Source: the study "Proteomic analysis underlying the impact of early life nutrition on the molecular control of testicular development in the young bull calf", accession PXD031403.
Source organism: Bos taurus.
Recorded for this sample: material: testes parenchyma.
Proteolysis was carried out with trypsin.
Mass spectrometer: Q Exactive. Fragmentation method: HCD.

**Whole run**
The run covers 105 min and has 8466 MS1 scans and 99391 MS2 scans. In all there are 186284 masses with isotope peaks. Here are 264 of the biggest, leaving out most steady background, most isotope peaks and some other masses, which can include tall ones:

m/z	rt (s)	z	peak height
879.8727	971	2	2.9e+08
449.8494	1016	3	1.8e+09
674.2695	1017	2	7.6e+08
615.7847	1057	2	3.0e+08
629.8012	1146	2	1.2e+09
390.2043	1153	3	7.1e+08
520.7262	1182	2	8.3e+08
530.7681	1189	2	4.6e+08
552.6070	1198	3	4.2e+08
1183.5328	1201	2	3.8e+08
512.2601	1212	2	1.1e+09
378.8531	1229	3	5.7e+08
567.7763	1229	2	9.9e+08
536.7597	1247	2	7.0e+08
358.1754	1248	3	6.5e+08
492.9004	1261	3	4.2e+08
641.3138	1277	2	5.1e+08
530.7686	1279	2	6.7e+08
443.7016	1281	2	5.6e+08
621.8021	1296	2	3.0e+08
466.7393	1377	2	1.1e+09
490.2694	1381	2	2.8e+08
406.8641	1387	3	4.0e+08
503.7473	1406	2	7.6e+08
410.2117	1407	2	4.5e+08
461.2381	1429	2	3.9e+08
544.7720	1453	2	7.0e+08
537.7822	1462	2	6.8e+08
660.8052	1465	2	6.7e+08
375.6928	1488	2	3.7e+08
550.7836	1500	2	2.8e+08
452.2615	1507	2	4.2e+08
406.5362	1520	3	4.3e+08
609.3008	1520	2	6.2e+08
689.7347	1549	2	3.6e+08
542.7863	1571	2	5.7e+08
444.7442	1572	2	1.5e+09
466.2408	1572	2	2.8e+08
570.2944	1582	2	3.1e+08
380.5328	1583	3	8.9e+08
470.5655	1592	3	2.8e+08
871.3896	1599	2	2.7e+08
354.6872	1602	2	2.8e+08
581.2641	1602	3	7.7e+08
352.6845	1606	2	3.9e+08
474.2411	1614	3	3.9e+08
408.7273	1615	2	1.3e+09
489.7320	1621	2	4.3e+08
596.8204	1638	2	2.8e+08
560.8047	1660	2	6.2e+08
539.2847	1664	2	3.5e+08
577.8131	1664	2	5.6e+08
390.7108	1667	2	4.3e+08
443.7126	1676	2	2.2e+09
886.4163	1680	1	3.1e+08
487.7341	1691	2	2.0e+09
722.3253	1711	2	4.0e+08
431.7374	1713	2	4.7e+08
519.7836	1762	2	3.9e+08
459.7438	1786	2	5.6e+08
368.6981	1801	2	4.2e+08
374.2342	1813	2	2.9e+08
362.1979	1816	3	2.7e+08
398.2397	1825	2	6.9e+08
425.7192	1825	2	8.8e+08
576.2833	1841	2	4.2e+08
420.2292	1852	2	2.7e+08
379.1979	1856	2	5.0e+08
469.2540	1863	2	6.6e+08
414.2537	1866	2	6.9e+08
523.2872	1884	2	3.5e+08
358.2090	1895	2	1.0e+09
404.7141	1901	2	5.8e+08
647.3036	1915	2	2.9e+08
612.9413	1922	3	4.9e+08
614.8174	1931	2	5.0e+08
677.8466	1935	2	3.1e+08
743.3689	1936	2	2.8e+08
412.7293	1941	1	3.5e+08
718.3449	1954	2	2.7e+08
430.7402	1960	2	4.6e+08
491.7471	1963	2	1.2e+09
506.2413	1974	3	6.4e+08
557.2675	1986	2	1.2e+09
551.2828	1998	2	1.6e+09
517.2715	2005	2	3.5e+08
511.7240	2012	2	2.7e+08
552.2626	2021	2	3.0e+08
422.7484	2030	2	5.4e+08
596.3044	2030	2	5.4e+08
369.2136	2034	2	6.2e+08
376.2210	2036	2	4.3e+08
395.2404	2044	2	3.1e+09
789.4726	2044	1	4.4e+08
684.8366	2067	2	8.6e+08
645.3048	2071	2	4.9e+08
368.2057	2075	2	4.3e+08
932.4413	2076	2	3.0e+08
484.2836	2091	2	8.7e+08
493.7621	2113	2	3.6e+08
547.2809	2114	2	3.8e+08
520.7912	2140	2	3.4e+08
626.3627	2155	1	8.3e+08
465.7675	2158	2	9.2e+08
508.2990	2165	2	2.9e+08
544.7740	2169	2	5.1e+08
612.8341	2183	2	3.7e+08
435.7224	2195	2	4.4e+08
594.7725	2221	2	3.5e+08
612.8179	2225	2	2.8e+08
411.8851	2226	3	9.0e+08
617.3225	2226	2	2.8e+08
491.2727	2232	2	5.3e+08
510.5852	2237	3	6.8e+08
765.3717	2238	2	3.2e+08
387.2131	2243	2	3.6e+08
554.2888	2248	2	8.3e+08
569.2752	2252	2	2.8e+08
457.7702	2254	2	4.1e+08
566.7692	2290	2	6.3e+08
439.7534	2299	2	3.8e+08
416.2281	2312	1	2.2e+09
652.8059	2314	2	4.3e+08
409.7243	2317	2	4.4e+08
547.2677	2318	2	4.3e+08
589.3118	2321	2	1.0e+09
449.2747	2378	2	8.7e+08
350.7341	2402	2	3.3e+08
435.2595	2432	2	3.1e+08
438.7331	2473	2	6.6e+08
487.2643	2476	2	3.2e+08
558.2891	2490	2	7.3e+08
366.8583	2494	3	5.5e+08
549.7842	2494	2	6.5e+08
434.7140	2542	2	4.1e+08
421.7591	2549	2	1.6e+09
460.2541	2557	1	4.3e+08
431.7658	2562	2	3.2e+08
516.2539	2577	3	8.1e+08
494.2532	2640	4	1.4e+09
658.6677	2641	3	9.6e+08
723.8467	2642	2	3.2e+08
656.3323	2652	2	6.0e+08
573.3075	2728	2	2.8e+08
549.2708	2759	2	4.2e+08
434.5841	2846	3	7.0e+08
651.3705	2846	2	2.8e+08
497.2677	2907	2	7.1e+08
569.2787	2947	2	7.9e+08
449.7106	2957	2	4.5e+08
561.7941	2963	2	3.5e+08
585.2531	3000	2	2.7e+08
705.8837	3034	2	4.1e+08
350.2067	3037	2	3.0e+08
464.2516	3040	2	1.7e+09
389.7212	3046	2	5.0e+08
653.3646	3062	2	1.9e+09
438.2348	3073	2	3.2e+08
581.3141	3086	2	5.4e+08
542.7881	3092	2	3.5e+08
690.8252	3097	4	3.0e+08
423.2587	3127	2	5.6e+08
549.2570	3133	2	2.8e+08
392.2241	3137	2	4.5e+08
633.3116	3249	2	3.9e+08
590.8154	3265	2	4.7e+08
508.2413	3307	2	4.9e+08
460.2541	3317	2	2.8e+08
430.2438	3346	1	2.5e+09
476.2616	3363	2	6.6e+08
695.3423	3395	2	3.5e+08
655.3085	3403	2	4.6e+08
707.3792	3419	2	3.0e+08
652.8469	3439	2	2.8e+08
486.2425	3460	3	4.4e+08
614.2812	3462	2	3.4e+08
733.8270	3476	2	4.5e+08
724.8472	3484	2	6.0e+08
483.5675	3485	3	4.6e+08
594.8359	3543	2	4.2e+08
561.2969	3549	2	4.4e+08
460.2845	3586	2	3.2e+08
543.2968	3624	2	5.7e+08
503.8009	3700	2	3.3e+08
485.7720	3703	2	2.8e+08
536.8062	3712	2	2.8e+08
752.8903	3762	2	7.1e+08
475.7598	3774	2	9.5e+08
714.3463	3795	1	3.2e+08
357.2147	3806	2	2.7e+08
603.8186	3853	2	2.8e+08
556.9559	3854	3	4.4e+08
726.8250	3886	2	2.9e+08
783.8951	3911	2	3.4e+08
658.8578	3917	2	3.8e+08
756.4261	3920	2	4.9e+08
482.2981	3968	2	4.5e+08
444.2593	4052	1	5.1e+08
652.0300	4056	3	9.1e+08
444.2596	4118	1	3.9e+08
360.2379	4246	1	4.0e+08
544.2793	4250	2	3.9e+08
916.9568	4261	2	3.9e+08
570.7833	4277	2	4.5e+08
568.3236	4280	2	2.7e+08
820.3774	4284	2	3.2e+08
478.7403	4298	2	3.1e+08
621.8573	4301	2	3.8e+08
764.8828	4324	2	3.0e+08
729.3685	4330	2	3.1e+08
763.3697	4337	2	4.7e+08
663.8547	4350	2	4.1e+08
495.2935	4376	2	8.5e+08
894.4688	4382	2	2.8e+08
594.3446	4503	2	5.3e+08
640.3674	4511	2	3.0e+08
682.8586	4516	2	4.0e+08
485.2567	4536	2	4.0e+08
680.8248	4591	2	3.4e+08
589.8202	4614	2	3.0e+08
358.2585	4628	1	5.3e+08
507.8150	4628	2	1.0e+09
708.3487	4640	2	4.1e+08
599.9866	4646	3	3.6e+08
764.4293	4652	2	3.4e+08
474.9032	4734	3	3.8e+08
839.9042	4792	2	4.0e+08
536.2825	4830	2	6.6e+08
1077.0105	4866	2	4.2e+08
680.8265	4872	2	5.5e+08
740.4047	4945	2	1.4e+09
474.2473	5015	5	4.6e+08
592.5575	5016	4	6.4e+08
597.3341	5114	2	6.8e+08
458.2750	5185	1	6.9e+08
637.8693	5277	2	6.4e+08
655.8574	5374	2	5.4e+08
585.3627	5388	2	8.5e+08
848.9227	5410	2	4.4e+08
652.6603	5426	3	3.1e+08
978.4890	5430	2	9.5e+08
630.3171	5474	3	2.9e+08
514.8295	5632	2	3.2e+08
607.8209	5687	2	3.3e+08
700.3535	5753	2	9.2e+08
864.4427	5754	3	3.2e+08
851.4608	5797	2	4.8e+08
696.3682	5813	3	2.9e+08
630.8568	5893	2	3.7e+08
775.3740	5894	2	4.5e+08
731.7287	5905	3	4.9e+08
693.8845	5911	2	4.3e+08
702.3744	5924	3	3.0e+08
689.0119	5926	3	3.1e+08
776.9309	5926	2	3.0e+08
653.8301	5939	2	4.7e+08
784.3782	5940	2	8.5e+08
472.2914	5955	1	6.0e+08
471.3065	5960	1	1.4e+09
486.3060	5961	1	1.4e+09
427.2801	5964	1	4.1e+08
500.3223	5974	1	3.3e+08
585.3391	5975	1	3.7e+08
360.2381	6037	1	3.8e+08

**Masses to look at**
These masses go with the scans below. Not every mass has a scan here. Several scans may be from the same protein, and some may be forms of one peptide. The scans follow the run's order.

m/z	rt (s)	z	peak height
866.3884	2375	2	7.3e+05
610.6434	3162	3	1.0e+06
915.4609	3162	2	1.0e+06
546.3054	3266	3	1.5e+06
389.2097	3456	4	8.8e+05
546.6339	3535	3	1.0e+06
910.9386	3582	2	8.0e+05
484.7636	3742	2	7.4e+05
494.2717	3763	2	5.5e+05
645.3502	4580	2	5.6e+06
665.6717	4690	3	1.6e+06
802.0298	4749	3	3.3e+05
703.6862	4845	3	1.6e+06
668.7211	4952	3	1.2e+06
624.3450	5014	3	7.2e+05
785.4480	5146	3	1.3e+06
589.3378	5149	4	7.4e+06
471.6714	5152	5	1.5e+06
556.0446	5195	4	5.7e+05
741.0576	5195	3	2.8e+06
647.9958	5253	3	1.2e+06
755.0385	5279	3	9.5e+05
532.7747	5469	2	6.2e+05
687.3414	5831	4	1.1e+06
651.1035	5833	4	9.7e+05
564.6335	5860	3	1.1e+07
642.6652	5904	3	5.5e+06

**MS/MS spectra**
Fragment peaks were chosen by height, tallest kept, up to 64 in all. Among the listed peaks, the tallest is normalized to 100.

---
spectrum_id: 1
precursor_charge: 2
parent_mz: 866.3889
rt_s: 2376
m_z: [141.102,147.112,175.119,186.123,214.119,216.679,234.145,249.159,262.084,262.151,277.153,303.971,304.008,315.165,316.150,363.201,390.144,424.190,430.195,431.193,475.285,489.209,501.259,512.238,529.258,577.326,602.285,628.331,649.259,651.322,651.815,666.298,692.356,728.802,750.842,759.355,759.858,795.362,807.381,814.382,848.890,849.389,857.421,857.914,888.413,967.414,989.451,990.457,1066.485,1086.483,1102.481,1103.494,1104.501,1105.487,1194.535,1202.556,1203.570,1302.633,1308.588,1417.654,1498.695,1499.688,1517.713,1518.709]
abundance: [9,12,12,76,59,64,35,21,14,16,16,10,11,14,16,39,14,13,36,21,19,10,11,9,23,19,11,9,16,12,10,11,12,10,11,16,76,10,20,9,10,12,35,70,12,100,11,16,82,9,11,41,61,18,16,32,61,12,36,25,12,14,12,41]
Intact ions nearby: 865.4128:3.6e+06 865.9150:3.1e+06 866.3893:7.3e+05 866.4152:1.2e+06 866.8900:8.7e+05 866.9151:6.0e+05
Leading candidate: IYM[+15.9949]NQVC[+57.0215]DDTITSR (prob. 0.99)
Source protein: Armadillo repeat-containing X-linked protein 3 (ARMCX3, E1BE36)
Fragment matches: y(1) at 175.119, a(2) at 249.159, y(2) at 262.151, b(2) at 277.153, y(3) at 363.201, M[+15.9949]NQ internal at 390.144, b(3) at 424.190, M[+15.9949]NQV internal at 489.209, y(5) at 577.326, b(5)-NH3 at 649.259, b(5) at 666.298, y(6) at 692.356, y(7) at 807.381, y(8) at 967.414, y(9) at 1066.485, y(10) at 1194.535, y(11) at 1308.588
Likely also present: NVTDVVNTC[+57.0215]HDAGISK, charge 2, m/z 865.41; its peaks: y(1) at 147.112, b(2) at 214.119, y(2) at 234.145, b(3) at 315.165, b(4) at 430.195, y(5) at 475.285, b(5) at 529.258, b(6) at 628.331

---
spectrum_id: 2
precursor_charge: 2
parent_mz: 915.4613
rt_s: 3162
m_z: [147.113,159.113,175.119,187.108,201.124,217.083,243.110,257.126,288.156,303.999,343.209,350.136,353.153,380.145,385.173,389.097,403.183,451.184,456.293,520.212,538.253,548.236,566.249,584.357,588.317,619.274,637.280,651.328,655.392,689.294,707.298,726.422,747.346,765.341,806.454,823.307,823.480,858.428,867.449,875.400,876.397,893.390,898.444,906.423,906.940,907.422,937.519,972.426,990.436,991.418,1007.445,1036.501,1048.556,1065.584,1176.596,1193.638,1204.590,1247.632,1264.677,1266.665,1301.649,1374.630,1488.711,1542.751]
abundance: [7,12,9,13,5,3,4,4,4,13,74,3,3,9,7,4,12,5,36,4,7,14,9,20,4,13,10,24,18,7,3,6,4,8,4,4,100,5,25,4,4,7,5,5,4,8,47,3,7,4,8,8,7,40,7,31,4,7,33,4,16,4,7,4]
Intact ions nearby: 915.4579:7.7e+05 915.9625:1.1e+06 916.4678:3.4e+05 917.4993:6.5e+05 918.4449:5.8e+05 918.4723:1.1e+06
Leading candidate: SVTDYAQQNPAAQLPAR (prob. 0.99)
Source protein: a variant or close relative of Unconventional myosin-VI (MYO6, E1BPK6)
Fragment matches: a(2) at 159.113, y(1) at 175.119, b(2) at 187.108, VT internal at 201.124, TD internal at 217.083, QN internal at 243.110, QQ internal at 257.126, b(3) at 288.156, y(3) at 343.209, DYA internal at 350.136, TDY internal at 380.145, b(4)-H2O at 385.173, b(4) at 403.183, TDYA internal at 451.184, y(4) at 456.293, a(5) at 538.253, b(5)-H2O at 548.236, b(5) at 566.249, y(5) at 584.357, b(6)-H2O at 619.274, b(6) at 637.280, y(6) at 655.392, y(7) at 726.422, b(7) at 765.341, y(8)-NH3 at 806.454, y(8) at 823.480, prec-NH3++ at 906.940, y(9) at 937.519, b(9) at 1007.445, y(10)-NH3 at 1048.556, y(10) at 1065.584, y(11) at 1193.638, y(12) at 1264.677, b(13) at 1374.630

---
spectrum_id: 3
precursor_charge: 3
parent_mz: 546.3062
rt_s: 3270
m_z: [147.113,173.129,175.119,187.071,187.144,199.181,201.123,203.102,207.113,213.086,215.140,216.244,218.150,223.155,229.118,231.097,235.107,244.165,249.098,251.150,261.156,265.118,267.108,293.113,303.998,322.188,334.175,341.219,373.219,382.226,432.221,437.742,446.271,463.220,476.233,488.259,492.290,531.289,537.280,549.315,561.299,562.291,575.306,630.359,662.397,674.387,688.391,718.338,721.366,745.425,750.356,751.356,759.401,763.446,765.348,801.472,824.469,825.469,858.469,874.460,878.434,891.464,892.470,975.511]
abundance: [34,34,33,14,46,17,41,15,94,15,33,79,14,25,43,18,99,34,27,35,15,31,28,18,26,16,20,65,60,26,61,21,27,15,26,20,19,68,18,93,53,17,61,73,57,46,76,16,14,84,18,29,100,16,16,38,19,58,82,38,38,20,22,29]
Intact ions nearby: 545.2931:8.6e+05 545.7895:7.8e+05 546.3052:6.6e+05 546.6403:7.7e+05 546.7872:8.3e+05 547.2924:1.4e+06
Leading candidate: HLAGLGLTEAIDK[+57.0215]NK (prob. 0.90)
Source protein: Serpin H1 (SERPINH1, Q2KJH6)
Fragment matches: y(1) at 147.113, a(2) at 223.155, b(2) at 251.150, y(2) at 261.156, b(3) at 322.188, GLGL internal at 341.219, y(6)++ at 373.219, b(8)++ at 382.226, y(3) at 446.271, y(8)++ at 488.259, b(5) at 492.290, b(6) at 549.315, y(4) at 561.299, b(7) at 662.397, y(5) at 674.387, y(6) at 745.425, b(8) at 763.446, y(7) at 874.460, y(8) at 975.511

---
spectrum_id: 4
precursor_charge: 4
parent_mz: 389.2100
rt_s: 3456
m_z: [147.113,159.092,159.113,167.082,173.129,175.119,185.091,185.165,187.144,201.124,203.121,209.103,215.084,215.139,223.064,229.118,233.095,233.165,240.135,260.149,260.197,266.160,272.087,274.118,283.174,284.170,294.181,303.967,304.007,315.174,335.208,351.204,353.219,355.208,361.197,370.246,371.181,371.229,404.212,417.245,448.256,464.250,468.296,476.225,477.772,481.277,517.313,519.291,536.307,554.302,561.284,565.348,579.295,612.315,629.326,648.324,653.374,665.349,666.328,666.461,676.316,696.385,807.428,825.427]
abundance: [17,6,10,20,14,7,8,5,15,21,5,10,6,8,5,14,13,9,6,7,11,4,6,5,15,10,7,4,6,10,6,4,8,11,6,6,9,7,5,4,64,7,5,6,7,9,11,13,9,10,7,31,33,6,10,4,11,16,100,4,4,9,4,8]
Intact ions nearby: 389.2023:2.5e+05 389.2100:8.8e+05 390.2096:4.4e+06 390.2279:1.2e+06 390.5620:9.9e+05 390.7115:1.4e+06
Leading candidate: EKLQMVEMPLAHK (prob. 0.99)
Source protein: Serpin H1 (SERPINH1, Q2KJH6)
Fragment matches: y(1) at 147.113, b(2)-H2O at 240.135, y(2)-H2O at 266.160, y(5)++ at 283.174, y(2) at 284.170, b(3)-H2O at 353.219, y(3) at 355.208, KLQ internal at 370.246, b(3) at 371.229, y(7)-H2O++ at 404.212, y(4) at 468.296, b(4)-H2O at 481.277, y(5) at 565.348, b(5)-H2O at 612.315, y(6) at 696.385, y(7) at 825.427
Likely also present: ISMPGFK, charge 2, m/z 390.21; its peaks: b(2) at 201.124, y(2) at 294.181, y(3) at 351.204, y(4) at 448.256, y(5) at 579.295, y(6) at 666.328

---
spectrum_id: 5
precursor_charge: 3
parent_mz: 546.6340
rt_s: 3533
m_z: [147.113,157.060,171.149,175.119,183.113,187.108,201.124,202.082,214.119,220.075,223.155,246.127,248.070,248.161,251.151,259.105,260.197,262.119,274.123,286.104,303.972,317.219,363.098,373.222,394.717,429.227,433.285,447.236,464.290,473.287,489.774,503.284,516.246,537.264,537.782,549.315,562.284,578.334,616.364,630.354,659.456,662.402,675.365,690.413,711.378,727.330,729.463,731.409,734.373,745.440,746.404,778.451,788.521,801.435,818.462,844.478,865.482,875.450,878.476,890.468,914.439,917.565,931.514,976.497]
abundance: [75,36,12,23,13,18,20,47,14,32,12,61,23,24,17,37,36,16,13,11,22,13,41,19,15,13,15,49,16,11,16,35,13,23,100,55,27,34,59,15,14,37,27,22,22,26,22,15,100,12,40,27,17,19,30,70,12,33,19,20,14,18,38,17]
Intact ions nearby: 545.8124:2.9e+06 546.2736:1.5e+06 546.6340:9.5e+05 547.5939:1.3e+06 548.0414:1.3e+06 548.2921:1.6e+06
Compared with scan 3, this peptide measures about 0.98 Da heavier. Recurring here: scan 3's b(2), b(6), b(7) and y(1). Shifted by that mass: that scan's y(4) to 562.284, y(5) to 675.365, y(6) to 746.404, y(7) to 875.450, y(8) to 976.497.
Leading candidate: HLAGLGLTEAIDK[+58.0055]NK (prob. 0.60); alternatively HLAGLGLTEAIDKNK[+58.0055] (prob. 0.10); alternatively none of these (prob. 0.30)
Source protein: Serpin H1 (SERPINH1, Q2KJH6), if the peptide is right
Fragment matches for the first candidate: y(1) at 147.113, a(2) at 223.155, b(2) at 251.151, b(8)-H2O++ at 373.222, y(7)-H2O++ at 429.227, b(6) at 549.315, y(4) at 562.284, y(11)++ at 630.354, b(7) at 662.402, y(5) at 675.365, b(8)-H2O at 745.440, y(6) at 746.404, y(7) at 875.450, y(8) at 976.497

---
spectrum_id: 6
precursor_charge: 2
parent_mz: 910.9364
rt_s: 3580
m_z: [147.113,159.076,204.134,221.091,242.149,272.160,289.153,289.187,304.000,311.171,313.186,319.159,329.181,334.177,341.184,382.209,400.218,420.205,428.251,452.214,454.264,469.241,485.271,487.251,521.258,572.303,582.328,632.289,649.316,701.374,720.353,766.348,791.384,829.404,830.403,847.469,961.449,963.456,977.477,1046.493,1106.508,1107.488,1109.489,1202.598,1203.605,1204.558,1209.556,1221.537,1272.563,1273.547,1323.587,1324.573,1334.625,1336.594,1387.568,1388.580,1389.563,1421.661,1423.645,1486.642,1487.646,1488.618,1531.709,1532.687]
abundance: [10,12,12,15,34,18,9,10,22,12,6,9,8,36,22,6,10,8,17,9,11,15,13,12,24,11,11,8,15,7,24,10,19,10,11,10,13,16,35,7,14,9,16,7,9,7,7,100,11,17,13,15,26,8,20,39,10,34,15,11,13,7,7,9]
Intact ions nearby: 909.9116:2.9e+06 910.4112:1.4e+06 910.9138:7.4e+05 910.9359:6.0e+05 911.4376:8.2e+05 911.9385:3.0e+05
Leading candidate: SALQSIN[+0.9840]EWAAQTTDGK (prob. 0.98)
Source protein: Serpin H1 (SERPINH1, Q2KJH6)
Fragment matches: y(1) at 147.113, b(2) at 159.076, y(2) at 204.134, LQ internal at 242.149, b(3) at 272.160, LQS-H2O internal at 311.171, ALQ internal at 313.186, y(3) at 319.159, LQS internal at 329.181, b(4)-H2O at 382.209, b(4) at 400.218, y(4) at 420.205, b(5)-H2O at 469.241, b(5) at 487.251, y(5) at 521.258, b(6)-H2O at 582.328, y(6)-NH3 at 632.289, y(6) at 649.316, y(7) at 720.353, y(14)-H2O++ at 766.348, y(8) at 791.384, y(9) at 977.477, y(10) at 1106.508, y(11) at 1221.537, y(12) at 1334.625, y(13) at 1421.661, y(14)-H2O at 1531.709, y(14)-NH3 at 1532.687

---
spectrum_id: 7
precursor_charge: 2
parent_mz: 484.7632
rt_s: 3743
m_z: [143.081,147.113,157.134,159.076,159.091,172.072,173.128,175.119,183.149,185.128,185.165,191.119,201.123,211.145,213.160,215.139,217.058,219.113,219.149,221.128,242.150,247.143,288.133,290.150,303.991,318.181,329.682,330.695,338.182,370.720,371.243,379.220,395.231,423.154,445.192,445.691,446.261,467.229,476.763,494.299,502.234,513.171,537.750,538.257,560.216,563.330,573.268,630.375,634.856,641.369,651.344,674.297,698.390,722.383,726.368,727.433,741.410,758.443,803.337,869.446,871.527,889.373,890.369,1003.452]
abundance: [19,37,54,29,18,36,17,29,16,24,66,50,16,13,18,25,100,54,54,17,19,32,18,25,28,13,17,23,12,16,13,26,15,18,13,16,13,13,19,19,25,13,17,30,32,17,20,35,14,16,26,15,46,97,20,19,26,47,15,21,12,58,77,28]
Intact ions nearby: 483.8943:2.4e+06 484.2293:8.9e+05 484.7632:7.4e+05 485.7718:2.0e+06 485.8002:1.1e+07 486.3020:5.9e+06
Leading candidate: VFALAEYR (prob. 0.99)
Source protein: Zinc finger and BTB domain-containing protein 38 (ZBTB38, F1ME21)
Fragment matches: y(1) at 175.119, a(2) at 219.149, b(2) at 247.143, b(3) at 318.181, y(2) at 338.182, y(3) at 467.229, y(4) at 538.257, y(5) at 651.344, y(6) at 722.383, y(7) at 869.446

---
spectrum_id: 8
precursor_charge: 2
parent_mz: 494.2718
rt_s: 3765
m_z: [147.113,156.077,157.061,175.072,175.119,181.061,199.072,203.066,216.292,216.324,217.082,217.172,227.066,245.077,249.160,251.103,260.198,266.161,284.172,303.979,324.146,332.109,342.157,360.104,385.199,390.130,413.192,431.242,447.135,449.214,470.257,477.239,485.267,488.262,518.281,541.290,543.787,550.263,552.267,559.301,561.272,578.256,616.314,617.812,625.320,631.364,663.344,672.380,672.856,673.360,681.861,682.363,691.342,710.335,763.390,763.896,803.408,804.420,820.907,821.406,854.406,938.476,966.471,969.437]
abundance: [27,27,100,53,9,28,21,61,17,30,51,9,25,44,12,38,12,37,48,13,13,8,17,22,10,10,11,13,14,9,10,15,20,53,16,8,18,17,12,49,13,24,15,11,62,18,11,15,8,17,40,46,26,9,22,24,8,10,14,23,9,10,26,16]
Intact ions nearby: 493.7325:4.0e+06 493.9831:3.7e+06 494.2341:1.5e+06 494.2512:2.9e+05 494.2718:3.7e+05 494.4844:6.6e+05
Leading candidate: QDILEEIK (prob. 0.90)
Source protein: POP1 homolog, ribonuclease P/MRP subunit (POP1, E1BF14)
Fragment matches: y(1) at 147.113, b(2)-NH3 at 227.066, y(2) at 260.198, b(4) at 470.257, prec-H2O++ at 485.267, y(4) at 518.281, y(5) at 631.364, b(6)-H2O at 710.335

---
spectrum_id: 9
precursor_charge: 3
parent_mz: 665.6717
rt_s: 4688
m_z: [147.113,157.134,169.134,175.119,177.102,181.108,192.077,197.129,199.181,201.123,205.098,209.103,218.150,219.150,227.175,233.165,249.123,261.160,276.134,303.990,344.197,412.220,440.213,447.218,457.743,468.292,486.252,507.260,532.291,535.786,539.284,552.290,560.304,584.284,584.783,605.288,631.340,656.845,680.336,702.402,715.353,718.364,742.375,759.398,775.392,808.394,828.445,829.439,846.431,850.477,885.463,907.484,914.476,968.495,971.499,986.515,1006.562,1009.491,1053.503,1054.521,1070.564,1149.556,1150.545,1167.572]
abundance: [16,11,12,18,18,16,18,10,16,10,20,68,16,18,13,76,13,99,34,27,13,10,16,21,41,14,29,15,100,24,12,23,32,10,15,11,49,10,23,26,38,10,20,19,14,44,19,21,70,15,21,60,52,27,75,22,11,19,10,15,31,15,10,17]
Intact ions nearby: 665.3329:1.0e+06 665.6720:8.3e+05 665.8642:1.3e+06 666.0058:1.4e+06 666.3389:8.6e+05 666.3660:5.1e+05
Leading candidate: AHPVFYLGTYSQALNDAK (prob. 0.99)
Source protein: FAS-associated factor 2 (FAF2, Q2HJD0)
Fragment matches: y(1) at 147.113, a(2) at 181.108, y(2)-NH3 at 201.123, b(2) at 209.103, y(2) at 218.150, PVF internal at 344.197, y(4) at 447.218, PVFY internal at 507.260, b(5) at 552.290, y(5) at 560.304, y(11)++ at 584.284, y(11)++ isotope at 584.783, y(6) at 631.340, b(6) at 715.353, b(13)++ at 718.364, y(7)-NH3 at 742.375, y(7) at 759.398, b(7) at 828.445, y(8) at 846.431, b(8) at 885.463, b(9)-H2O at 968.495, b(9) at 986.515, y(9) at 1009.491, b(10) at 1149.556, y(11)-NH3 at 1150.545, y(11) at 1167.572
Likely also present: FLVGPDGIPIM[+15.9949]R, charge 2, m/z 665.86; its peaks: y(1) at 175.119, b(2) at 261.160, y(4) at 532.291, y(8) at 914.476, y(9) at 971.499, y(10) at 1070.564

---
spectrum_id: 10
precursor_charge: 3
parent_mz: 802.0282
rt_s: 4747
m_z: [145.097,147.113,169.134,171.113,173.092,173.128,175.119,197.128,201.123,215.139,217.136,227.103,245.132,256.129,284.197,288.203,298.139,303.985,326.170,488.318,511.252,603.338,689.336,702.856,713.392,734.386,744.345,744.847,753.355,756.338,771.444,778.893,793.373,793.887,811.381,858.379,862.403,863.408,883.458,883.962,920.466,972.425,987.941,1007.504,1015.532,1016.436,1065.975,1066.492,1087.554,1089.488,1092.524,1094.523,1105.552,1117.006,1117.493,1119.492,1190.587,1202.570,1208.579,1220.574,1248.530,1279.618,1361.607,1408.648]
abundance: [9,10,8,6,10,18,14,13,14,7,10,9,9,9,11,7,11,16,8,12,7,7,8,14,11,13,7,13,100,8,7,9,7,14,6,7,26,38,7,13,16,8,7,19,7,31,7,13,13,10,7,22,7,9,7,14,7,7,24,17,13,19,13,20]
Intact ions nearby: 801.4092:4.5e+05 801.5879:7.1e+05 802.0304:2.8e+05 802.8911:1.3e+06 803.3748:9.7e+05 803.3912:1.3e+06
Leading candidate: TATVGGAMMGSTHIYDMSTVMSR (prob. 0.90)
Source protein: Splicing factor 3b subunit 2 (SF3B2, F1MC31)
Fragment matches: a(2) at 145.097, b(2) at 173.092, y(1) at 175.119, b(3)-H2O at 256.129, b(8) at 689.336, y(7)-H2O at 793.373, y(7) at 811.381, y(15)++ at 858.379, y(18)++ at 987.941, y(19)++ at 1016.436, y(20)++ at 1065.975, y(9) at 1089.488, y(10) at 1202.570

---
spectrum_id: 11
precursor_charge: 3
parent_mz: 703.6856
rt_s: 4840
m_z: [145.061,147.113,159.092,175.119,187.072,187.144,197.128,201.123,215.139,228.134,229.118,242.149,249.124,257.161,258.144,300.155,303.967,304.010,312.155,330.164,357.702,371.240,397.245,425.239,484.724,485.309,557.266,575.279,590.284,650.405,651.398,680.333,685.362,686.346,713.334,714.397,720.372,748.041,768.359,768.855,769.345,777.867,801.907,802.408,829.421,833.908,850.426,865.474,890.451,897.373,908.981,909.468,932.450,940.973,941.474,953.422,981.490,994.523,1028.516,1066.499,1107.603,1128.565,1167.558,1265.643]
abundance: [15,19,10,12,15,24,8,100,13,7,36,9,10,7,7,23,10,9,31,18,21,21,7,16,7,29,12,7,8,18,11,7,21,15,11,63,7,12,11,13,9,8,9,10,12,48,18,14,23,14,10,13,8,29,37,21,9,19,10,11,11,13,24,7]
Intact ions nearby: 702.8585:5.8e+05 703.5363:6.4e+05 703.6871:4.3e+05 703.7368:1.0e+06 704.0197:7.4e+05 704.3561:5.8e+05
Leading candidate: DLTILQC[+57.0215]HGELDPM[+15.9949]VPVR (prob. 0.99)
Source protein: palmitoyl-protein hydrolase (LYPLA2, A0AAA9S0E0)
Fragment matches: y(1) at 175.119, LT-CO internal at 187.144, VP internal at 197.128, a(2) at 201.123, LT internal at 215.139, b(2) at 229.118, LQ internal at 242.149, y(2)-NH3 at 257.161, b(3)-H2O at 312.155, b(3) at 330.164, y(6)++ at 357.702, y(3) at 371.240, b(4)-H2O at 425.239, b(10)-H2O++ at 575.279, y(12)++ at 713.334, y(6) at 714.397, y(13)-H2O++ at 768.359, y(13)-NH3++ at 768.855, y(14)-CH4SO++ at 801.907, y(14)-CH4SO++ isotope at 802.408, y(7) at 829.421, y(14)++ at 833.908, y(15)++ at 890.451, y(16)-NH3++ at 932.450, y(16)++ at 940.973, y(16)++ isotope at 941.474, b(8) at 981.490, y(10) at 1128.565, b(10) at 1167.558, y(11) at 1265.643
Likely also present: DALLETVNYLQK, charge 2, m/z 703.88; its peaks: y(1) at 147.113, b(2) at 187.072, b(3) at 300.155, y(7) at 865.474, y(8) at 994.523, y(9) at 1107.603

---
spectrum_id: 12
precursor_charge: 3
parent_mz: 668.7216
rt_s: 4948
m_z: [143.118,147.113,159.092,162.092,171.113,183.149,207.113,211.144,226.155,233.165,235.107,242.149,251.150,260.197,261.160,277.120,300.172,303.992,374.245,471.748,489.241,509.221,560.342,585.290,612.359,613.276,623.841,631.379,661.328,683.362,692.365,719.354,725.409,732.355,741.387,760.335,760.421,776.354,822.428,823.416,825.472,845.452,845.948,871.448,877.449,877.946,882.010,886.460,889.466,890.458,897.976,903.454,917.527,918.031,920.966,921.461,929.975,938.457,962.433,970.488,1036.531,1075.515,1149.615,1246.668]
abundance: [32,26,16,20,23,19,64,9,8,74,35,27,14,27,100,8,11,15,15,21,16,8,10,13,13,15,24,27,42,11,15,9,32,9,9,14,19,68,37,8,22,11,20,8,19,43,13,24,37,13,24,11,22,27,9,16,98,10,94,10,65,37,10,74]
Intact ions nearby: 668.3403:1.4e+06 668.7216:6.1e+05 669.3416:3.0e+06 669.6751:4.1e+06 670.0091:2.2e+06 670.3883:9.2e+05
Leading candidate: AVAISLPKGVVEVTHDLQK (prob. 0.90)
Source protein: Serpin H1 (SERPINH1, Q2KJH6)
Fragment matches: a(2) at 143.118, y(1) at 147.113, b(2) at 171.113, b(3) at 242.149, y(13)++ at 725.409, y(6) at 741.387, y(15)++ at 825.472, y(16)++ at 882.010, y(17)++ at 917.527, y(17)++ isotope at 918.031, y(10)-H2O at 1149.615
Likely also present: FSQM[+15.9949]LHPIFEEASNVIK, charge 3, m/z 669.34; its peaks: b(2) at 235.107, y(2) at 260.197, y(5) at 560.342, y(6) at 631.379, y(7) at 760.421, y(8) at 889.466, b(8) at 970.488, y(9) at 1036.531, y(11) at 1246.668

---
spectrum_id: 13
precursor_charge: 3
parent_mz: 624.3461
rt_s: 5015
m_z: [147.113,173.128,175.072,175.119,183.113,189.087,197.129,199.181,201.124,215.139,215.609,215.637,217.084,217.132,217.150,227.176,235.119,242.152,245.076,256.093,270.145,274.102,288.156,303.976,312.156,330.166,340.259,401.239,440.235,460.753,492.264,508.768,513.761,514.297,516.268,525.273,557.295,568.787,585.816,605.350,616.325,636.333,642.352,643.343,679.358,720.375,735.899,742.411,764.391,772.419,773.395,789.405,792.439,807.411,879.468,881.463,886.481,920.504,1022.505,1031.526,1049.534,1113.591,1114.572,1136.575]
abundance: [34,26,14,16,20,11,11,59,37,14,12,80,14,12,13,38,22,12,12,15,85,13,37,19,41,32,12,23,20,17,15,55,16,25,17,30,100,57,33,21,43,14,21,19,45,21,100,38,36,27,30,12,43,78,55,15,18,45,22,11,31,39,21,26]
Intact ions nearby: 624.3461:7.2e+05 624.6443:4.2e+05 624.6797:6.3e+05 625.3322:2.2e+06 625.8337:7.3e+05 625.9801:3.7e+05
Leading candidate: SSLIIIMPHHVEPLER (prob. 0.99)
Source protein: Serpin H1 (SERPINH1, Q2KJH6)
Fragment matches: b(2) at 175.072, y(1) at 175.119, b(3)-H2O at 270.145, b(3) at 288.156, LII internal at 340.259, b(4) at 401.239, y(7)++ at 440.235, y(8)++ at 508.768, y(4) at 514.297, y(9)++ at 557.295, y(5) at 643.343, y(12)++ at 735.899, y(6) at 742.411, y(13)++ at 792.439, y(7) at 879.468, y(9) at 1113.591

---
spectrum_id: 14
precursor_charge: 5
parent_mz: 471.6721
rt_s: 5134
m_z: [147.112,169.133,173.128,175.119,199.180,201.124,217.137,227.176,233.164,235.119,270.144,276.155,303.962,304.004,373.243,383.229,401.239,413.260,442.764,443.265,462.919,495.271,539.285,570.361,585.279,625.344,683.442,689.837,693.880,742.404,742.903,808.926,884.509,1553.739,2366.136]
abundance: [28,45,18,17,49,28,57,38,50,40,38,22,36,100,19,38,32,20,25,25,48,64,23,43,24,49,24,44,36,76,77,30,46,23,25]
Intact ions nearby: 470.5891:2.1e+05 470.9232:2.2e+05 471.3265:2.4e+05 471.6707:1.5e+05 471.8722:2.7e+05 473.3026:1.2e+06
Leading candidate: LSSLIIIMPHHVEPLERLEK (prob. 0.90)
Source protein: Serpin H1 (SERPINH1, Q2KJH6)
Fragment matches: y(1) at 147.112, a(2) at 173.128, LI-CO internal at 199.180, b(2) at 201.124, LI internal at 227.176, PH internal at 235.119, b(3)-H2O at 270.144, y(2) at 276.155, a(4) at 373.243, b(4)-H2O at 383.229, b(4) at 401.239, y(7)++ at 442.764, y(7)++ isotope at 443.265, y(11)+++ at 462.919, y(12)+++ at 495.271, y(10)++ at 625.344, y(11)++ at 693.880, y(12)++ at 742.404, y(12)++ isotope at 742.903, y(7) at 884.509

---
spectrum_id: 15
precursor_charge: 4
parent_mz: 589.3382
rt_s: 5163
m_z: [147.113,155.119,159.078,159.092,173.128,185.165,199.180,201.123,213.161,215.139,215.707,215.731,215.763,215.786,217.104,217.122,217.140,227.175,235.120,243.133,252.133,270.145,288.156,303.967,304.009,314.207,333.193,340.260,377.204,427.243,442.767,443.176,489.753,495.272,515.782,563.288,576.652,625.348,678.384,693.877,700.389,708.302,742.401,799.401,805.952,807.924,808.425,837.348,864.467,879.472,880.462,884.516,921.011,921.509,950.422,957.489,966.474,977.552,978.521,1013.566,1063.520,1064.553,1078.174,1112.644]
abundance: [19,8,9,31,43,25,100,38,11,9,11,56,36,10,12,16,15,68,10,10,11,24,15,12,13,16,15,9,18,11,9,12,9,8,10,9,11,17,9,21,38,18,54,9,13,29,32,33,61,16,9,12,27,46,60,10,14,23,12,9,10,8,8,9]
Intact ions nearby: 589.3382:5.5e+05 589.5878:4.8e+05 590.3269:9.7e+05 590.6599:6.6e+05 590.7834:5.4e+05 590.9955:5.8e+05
Same neutral mass as scan 14, at another charge and at about the same time. Recurring here: that scan's b(2), y(1), y(7), y(7)++, y(10)++, y(11)++, y(12)++ and y(12)+++.
Leading candidate: LSSLIIIMPHHVEPLERLEK (prob. 0.99)
Source protein: Serpin H1 (SERPINH1, Q2KJH6)
Fragment matches: y(1) at 147.113, a(2) at 173.128, b(2) at 201.123, b(3)-H2O at 270.145, b(3) at 288.156, SLI internal at 314.207, y(7)++ at 442.767, y(12)+++ at 495.272, y(14)+++ at 576.652, y(10)++ at 625.348, y(11)++ at 693.877, y(12)++ at 742.401, y(13)++ at 807.924, y(13)++ isotope at 808.425, y(14)++ at 864.467, y(7) at 884.516, y(15)++ at 921.011, y(15)++ isotope at 921.509, y(16)++ at 977.552, y(8) at 1013.566
Likely also present: LLIEMEDWK, charge 2, m/z 588.80; its peaks: b(2) at 227.175, y(2) at 333.193, b(3) at 340.260, y(5) at 708.302, y(6) at 837.348, y(8) at 1063.520

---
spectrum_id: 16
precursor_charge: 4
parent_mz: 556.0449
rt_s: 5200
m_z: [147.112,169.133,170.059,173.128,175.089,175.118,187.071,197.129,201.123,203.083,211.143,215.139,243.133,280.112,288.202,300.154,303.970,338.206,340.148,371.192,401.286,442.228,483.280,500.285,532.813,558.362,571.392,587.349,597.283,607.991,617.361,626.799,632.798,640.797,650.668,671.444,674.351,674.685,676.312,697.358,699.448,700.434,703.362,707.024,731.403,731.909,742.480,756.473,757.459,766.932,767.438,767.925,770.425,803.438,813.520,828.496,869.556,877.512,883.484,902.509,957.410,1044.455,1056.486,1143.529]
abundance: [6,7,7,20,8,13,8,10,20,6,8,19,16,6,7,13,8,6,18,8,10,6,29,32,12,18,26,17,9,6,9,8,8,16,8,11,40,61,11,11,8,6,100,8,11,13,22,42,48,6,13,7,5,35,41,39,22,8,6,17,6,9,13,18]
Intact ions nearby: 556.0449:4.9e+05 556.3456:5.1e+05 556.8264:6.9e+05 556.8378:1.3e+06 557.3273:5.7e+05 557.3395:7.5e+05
Leading candidate: LSAEQLRDDEVHAGLGELLR (prob. 0.99)
Source protein: Serpin H1 (SERPINH1, Q2KJH6)
Fragment matches: a(2) at 173.128, y(1) at 175.118, b(2) at 201.123, y(2) at 288.202, LGE internal at 300.154, EQL internal at 371.192, y(3) at 401.286, AEQL internal at 442.228, y(9)++ at 483.280, y(10)++ at 532.813, y(5) at 587.349, y(17)+++ at 650.668, y(18)+++ at 674.351, y(18)+++ isotope at 674.685, y(6) at 700.434, y(19)+++ at 703.362, y(7) at 757.459, y(8) at 828.496

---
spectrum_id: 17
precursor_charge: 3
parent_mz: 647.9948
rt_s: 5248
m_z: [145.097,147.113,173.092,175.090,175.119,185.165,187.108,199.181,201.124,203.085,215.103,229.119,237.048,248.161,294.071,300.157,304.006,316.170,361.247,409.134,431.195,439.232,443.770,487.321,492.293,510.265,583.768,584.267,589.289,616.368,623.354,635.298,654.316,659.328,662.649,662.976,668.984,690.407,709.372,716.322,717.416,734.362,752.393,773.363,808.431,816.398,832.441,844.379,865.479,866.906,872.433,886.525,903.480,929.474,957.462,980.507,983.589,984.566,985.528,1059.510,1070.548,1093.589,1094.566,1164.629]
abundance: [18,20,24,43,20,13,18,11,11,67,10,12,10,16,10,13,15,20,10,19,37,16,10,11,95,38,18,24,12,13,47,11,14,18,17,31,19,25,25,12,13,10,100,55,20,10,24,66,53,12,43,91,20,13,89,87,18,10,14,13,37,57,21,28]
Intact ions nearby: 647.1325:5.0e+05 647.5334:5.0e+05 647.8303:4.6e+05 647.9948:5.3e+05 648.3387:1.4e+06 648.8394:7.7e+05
Leading candidate: DVERTDGALLVNAM[+15.9949]FFK (prob. 0.99)
Source protein: Serpin H1 (SERPINH1, Q2KJH6)
Fragment matches: y(1) at 147.113, a(2) at 187.108, b(2) at 215.103, b(5)-NH3 at 584.267, y(5) at 659.328, y(6)-CH4SO at 709.372, b(6) at 716.322, y(6) at 773.363, y(7)-CH4SO at 808.431, b(15)-NH3++ at 816.398, b(8) at 844.379, y(7) at 872.433, a(9) at 929.474, b(9) at 957.462, y(8) at 985.528, b(10) at 1070.548

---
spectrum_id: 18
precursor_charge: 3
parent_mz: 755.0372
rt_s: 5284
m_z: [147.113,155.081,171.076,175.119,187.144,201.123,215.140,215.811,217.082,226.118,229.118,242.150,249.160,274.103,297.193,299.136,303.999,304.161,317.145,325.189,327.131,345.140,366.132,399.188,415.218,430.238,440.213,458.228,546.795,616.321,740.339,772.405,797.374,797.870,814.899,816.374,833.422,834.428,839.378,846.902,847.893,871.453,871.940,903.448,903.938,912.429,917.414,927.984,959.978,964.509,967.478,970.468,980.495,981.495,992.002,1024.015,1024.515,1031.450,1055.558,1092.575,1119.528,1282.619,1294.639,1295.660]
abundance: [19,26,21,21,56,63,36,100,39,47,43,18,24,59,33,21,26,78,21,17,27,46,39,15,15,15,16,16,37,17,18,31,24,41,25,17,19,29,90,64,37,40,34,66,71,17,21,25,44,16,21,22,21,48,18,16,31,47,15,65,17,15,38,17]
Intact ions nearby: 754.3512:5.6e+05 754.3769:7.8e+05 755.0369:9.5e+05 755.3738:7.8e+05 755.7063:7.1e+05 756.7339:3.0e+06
Leading candidate: TDGALLVNAM[+15.9949]FFKPHWDER (prob. 0.99)
Source protein: Serpin H1 (SERPINH1, Q2KJH6)
Fragment matches: y(1) at 175.119, b(2) at 217.082, GAL internal at 242.150, b(3) at 274.103, y(2) at 304.161, a(4) at 317.145, b(4)-H2O at 327.131, b(4) at 345.140, b(5)-H2O at 440.213, b(5) at 458.228, y(11)++ at 740.339, y(12)++ at 797.374, y(12)++ isotope at 797.870, y(13)-CH4SO++ at 814.899, y(6) at 839.378, y(13)++ at 846.902, y(14)++ at 903.448, y(15)-CH4SO++ at 927.984, y(15)++ at 959.978, y(7) at 967.478, y(17)++ at 1024.015, y(17)++ isotope at 1024.515

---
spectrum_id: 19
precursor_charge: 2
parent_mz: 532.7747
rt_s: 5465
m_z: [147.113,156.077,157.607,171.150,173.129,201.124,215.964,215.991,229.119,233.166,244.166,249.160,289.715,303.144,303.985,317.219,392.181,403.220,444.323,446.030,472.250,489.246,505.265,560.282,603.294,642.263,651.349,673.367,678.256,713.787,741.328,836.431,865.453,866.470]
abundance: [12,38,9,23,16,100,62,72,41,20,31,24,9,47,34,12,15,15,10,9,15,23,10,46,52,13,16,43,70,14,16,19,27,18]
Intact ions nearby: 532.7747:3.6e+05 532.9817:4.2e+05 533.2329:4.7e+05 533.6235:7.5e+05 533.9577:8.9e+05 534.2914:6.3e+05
Leading candidate: DLYLASVFH (prob. 0.99)
Source protein: Serpin H1 (SERPINH1, Q2KJH6)
Fragment matches: y(1) at 156.077, a(2) at 201.124, b(2) at 229.119, y(2) at 303.144, b(3) at 392.181, y(4) at 489.246, b(4) at 505.265, y(5) at 560.282, y(6) at 673.367, y(7) at 836.431

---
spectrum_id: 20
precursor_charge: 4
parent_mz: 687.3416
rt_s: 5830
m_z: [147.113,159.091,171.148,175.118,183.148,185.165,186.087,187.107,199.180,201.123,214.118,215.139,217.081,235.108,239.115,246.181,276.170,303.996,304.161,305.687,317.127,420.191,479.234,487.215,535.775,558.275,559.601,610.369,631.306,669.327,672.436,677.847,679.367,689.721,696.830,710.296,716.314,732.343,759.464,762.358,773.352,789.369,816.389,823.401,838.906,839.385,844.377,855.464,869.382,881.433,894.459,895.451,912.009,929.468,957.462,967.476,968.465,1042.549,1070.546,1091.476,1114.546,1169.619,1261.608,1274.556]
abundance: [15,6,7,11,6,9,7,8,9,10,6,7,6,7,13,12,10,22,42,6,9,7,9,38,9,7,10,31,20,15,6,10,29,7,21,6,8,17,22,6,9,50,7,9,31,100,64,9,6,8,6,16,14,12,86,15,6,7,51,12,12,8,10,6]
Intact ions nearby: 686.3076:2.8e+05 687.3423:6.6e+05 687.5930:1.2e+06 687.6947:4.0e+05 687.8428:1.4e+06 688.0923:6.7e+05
Relative to scan 18, the neutral mass is about 483.25 Da heavier. The peaks in common include scan 18's y(1), y(2), y(6) and y(7).
Leading candidate: DVERTDGALLVNAMFFKPHWDER (prob. 0.99)
Source protein: Serpin H1 (SERPINH1, Q2KJH6)
Fragment matches: imm(W) at 159.091, y(1) at 175.118, NA internal at 186.087, a(2) at 187.107, VN internal at 214.118, TD internal at 217.081, FK internal at 276.170, y(2) at 304.161, NAM internal at 317.127, y(6)++ at 420.191, b(9)++ at 479.234, b(10)++ at 535.775, y(13)+++ at 559.601, y(9)++ at 631.306, b(13)-NH3++ at 669.327, b(13)++ at 677.847, y(10)++ at 696.830, b(6) at 716.314, y(11)++ at 732.343, b(7) at 773.352, y(12)++ at 789.369, y(13)++ at 838.906, y(6) at 839.385, b(8) at 844.377, b(16)-H2O++ at 881.433, y(14)++ at 895.451, a(9) at 929.468, b(9) at 957.462, y(7) at 967.476, a(10) at 1042.549, b(10) at 1070.546, y(8) at 1114.546, b(11) at 1169.619, y(9) at 1261.608

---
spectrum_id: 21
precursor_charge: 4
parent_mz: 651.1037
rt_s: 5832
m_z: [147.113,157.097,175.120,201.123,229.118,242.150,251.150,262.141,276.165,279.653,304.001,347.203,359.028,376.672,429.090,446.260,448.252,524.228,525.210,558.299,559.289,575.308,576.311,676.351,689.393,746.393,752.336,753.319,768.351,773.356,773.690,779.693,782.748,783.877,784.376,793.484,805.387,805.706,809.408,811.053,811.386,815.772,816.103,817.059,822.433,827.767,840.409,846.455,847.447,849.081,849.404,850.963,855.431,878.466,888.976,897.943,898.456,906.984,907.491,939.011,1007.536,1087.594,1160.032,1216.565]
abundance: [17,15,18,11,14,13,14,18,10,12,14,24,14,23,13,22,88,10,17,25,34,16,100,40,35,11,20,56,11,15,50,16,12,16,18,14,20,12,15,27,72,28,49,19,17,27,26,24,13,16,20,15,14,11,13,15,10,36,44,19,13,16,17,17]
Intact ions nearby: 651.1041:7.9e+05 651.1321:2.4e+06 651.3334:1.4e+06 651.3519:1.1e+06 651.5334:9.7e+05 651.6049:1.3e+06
Leading candidate: GVVEVTHDLQK[+58.0055]HLAGLGLTEAIDK (prob. 0.30); alternatively none of these (prob. 0.70)
Source protein: Serpin H1 (SERPINH1, Q2KJH6), if the peptide is right
Fragment matches: y(1) at 147.113, b(2) at 157.097, y(2) at 262.141, y(4) at 446.260, y(5) at 575.308, y(6) at 676.351, y(21)+++ at 782.748, y(22)+++ at 815.772, y(22)+++ isotope at 816.103, y(8) at 846.455, b(16)++ at 878.466, b(17)++ at 906.984, b(17)++ isotope at 907.491, y(11) at 1087.594

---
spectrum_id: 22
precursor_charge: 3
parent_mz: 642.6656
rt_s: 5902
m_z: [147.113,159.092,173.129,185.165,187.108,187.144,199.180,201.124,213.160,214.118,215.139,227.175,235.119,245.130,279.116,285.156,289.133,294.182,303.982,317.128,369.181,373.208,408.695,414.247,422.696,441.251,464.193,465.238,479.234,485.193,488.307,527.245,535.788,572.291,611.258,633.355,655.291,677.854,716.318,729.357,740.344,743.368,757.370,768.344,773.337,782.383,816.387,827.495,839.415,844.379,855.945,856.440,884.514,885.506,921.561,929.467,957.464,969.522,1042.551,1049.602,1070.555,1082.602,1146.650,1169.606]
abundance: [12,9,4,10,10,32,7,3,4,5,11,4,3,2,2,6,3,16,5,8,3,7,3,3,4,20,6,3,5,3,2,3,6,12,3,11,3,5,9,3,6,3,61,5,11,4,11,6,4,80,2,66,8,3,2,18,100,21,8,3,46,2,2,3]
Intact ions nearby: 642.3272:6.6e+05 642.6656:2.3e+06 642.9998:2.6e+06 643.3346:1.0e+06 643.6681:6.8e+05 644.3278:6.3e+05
Compared with scan 17, this peptide measures about 15.99 Da lighter. Recurring here: scan 17's b(6), b(8), b(9), b(10) and y(1). Shifted by that mass: scan 17's y(6) to 757.370, y(7) to 856.440, y(8) to 969.522.
Leading candidate: DVERTDGALLVNAMFFK (prob. 0.99)
Source protein: Serpin H1 (SERPINH1, Q2KJH6)
Fragment matches: y(1) at 147.113, LV-CO internal at 185.165, a(2) at 187.108, LL-CO internal at 199.180, LV internal at 213.160, VN internal at 214.118, LL internal at 227.175, MF internal at 279.116, VNA internal at 285.156, y(2) at 294.182, NAM internal at 317.128, b(8)++ at 422.696, y(3) at 441.251, NAMF internal at 464.193, b(9)++ at 479.234, y(4) at 572.291, b(13)++ at 677.854, b(6) at 716.318, y(6)-NH3 at 740.344, b(14)++ at 743.368, y(6) at 757.370, b(7) at 773.337, a(8) at 816.387, y(7)-NH3 at 839.415, b(8) at 844.379, y(7) at 856.440, a(9) at 929.467, b(9) at 957.464, y(8) at 969.522, a(10) at 1042.551, b(10) at 1070.555, y(9) at 1082.602, b(11) at 1169.606

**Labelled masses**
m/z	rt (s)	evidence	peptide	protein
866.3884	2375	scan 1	IYM[+15.9949]NQVC[+57.0215]DDTITSR	ARMCX3
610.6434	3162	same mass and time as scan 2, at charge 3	SVTDYAQQNPAAQLPAR	a variant or close relative of MYO6
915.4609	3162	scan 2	SVTDYAQQNPAAQLPAR	a variant or close relative of MYO6
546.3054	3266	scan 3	HLAGLGLTEAIDK[+57.0215]NK	SERPINH1
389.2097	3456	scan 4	EKLQMVEMPLAHK	SERPINH1
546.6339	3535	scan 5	HLAGLGLTEAIDK[+58.0055]NK (uncertain)	SERPINH1, if the peptide is right
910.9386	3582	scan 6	SALQSIN[+0.9840]EWAAQTTDGK	SERPINH1
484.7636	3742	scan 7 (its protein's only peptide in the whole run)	VFALAEYR	ZBTB38 (rests on one peptide)
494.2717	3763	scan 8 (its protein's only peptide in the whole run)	QDILEEIK	POP1 (rests on one peptide)
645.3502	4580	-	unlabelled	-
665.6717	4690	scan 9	AHPVFYLGTYSQALNDAK	FAF2
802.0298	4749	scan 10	TATVGGAMMGSTHIYDMSTVMSR	SF3B2
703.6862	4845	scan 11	DLTILQC[+57.0215]HGELDPM[+15.9949]VPVR	LYPLA2
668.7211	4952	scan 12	AVAISLPKGVVEVTHDLQK	SERPINH1
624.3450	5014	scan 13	SSLIIIMPHHVEPLER	SERPINH1
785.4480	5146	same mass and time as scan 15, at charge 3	LSSLIIIMPHHVEPLERLEK	SERPINH1
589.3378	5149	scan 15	LSSLIIIMPHHVEPLERLEK	SERPINH1
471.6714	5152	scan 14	LSSLIIIMPHHVEPLERLEK	SERPINH1
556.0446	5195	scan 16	LSAEQLRDDEVHAGLGELLR	SERPINH1
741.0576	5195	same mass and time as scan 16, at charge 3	LSAEQLRDDEVHAGLGELLR	SERPINH1
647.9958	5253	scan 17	DVERTDGALLVNAM[+15.9949]FFK	SERPINH1
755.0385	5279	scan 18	TDGALLVNAM[+15.9949]FFKPHWDER	SERPINH1
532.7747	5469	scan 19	DLYLASVFH	SERPINH1
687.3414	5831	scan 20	DVERTDGALLVNAMFFKPHWDER	SERPINH1
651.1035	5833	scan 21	GVVEVTHDLQK[+58.0055]HLAGLGLTEAIDK (only a guess)	SERPINH1, if the peptide is right
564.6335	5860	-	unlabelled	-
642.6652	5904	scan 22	DVERTDGALLVNAMFFK	SERPINH1

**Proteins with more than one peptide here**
- Scans 3, 4, 6, 12, 13, 14, 15, 16, 17, 18, 19, 20 and 22: 11 peptides of Serpin H1 (SERPINH1, Q2KJH6). These scans cover residues 97-116, 168-184, 191-213, 251-283, 301-334 and 345-353 of its 418 residues. Scans 5 and 21 may belong here too.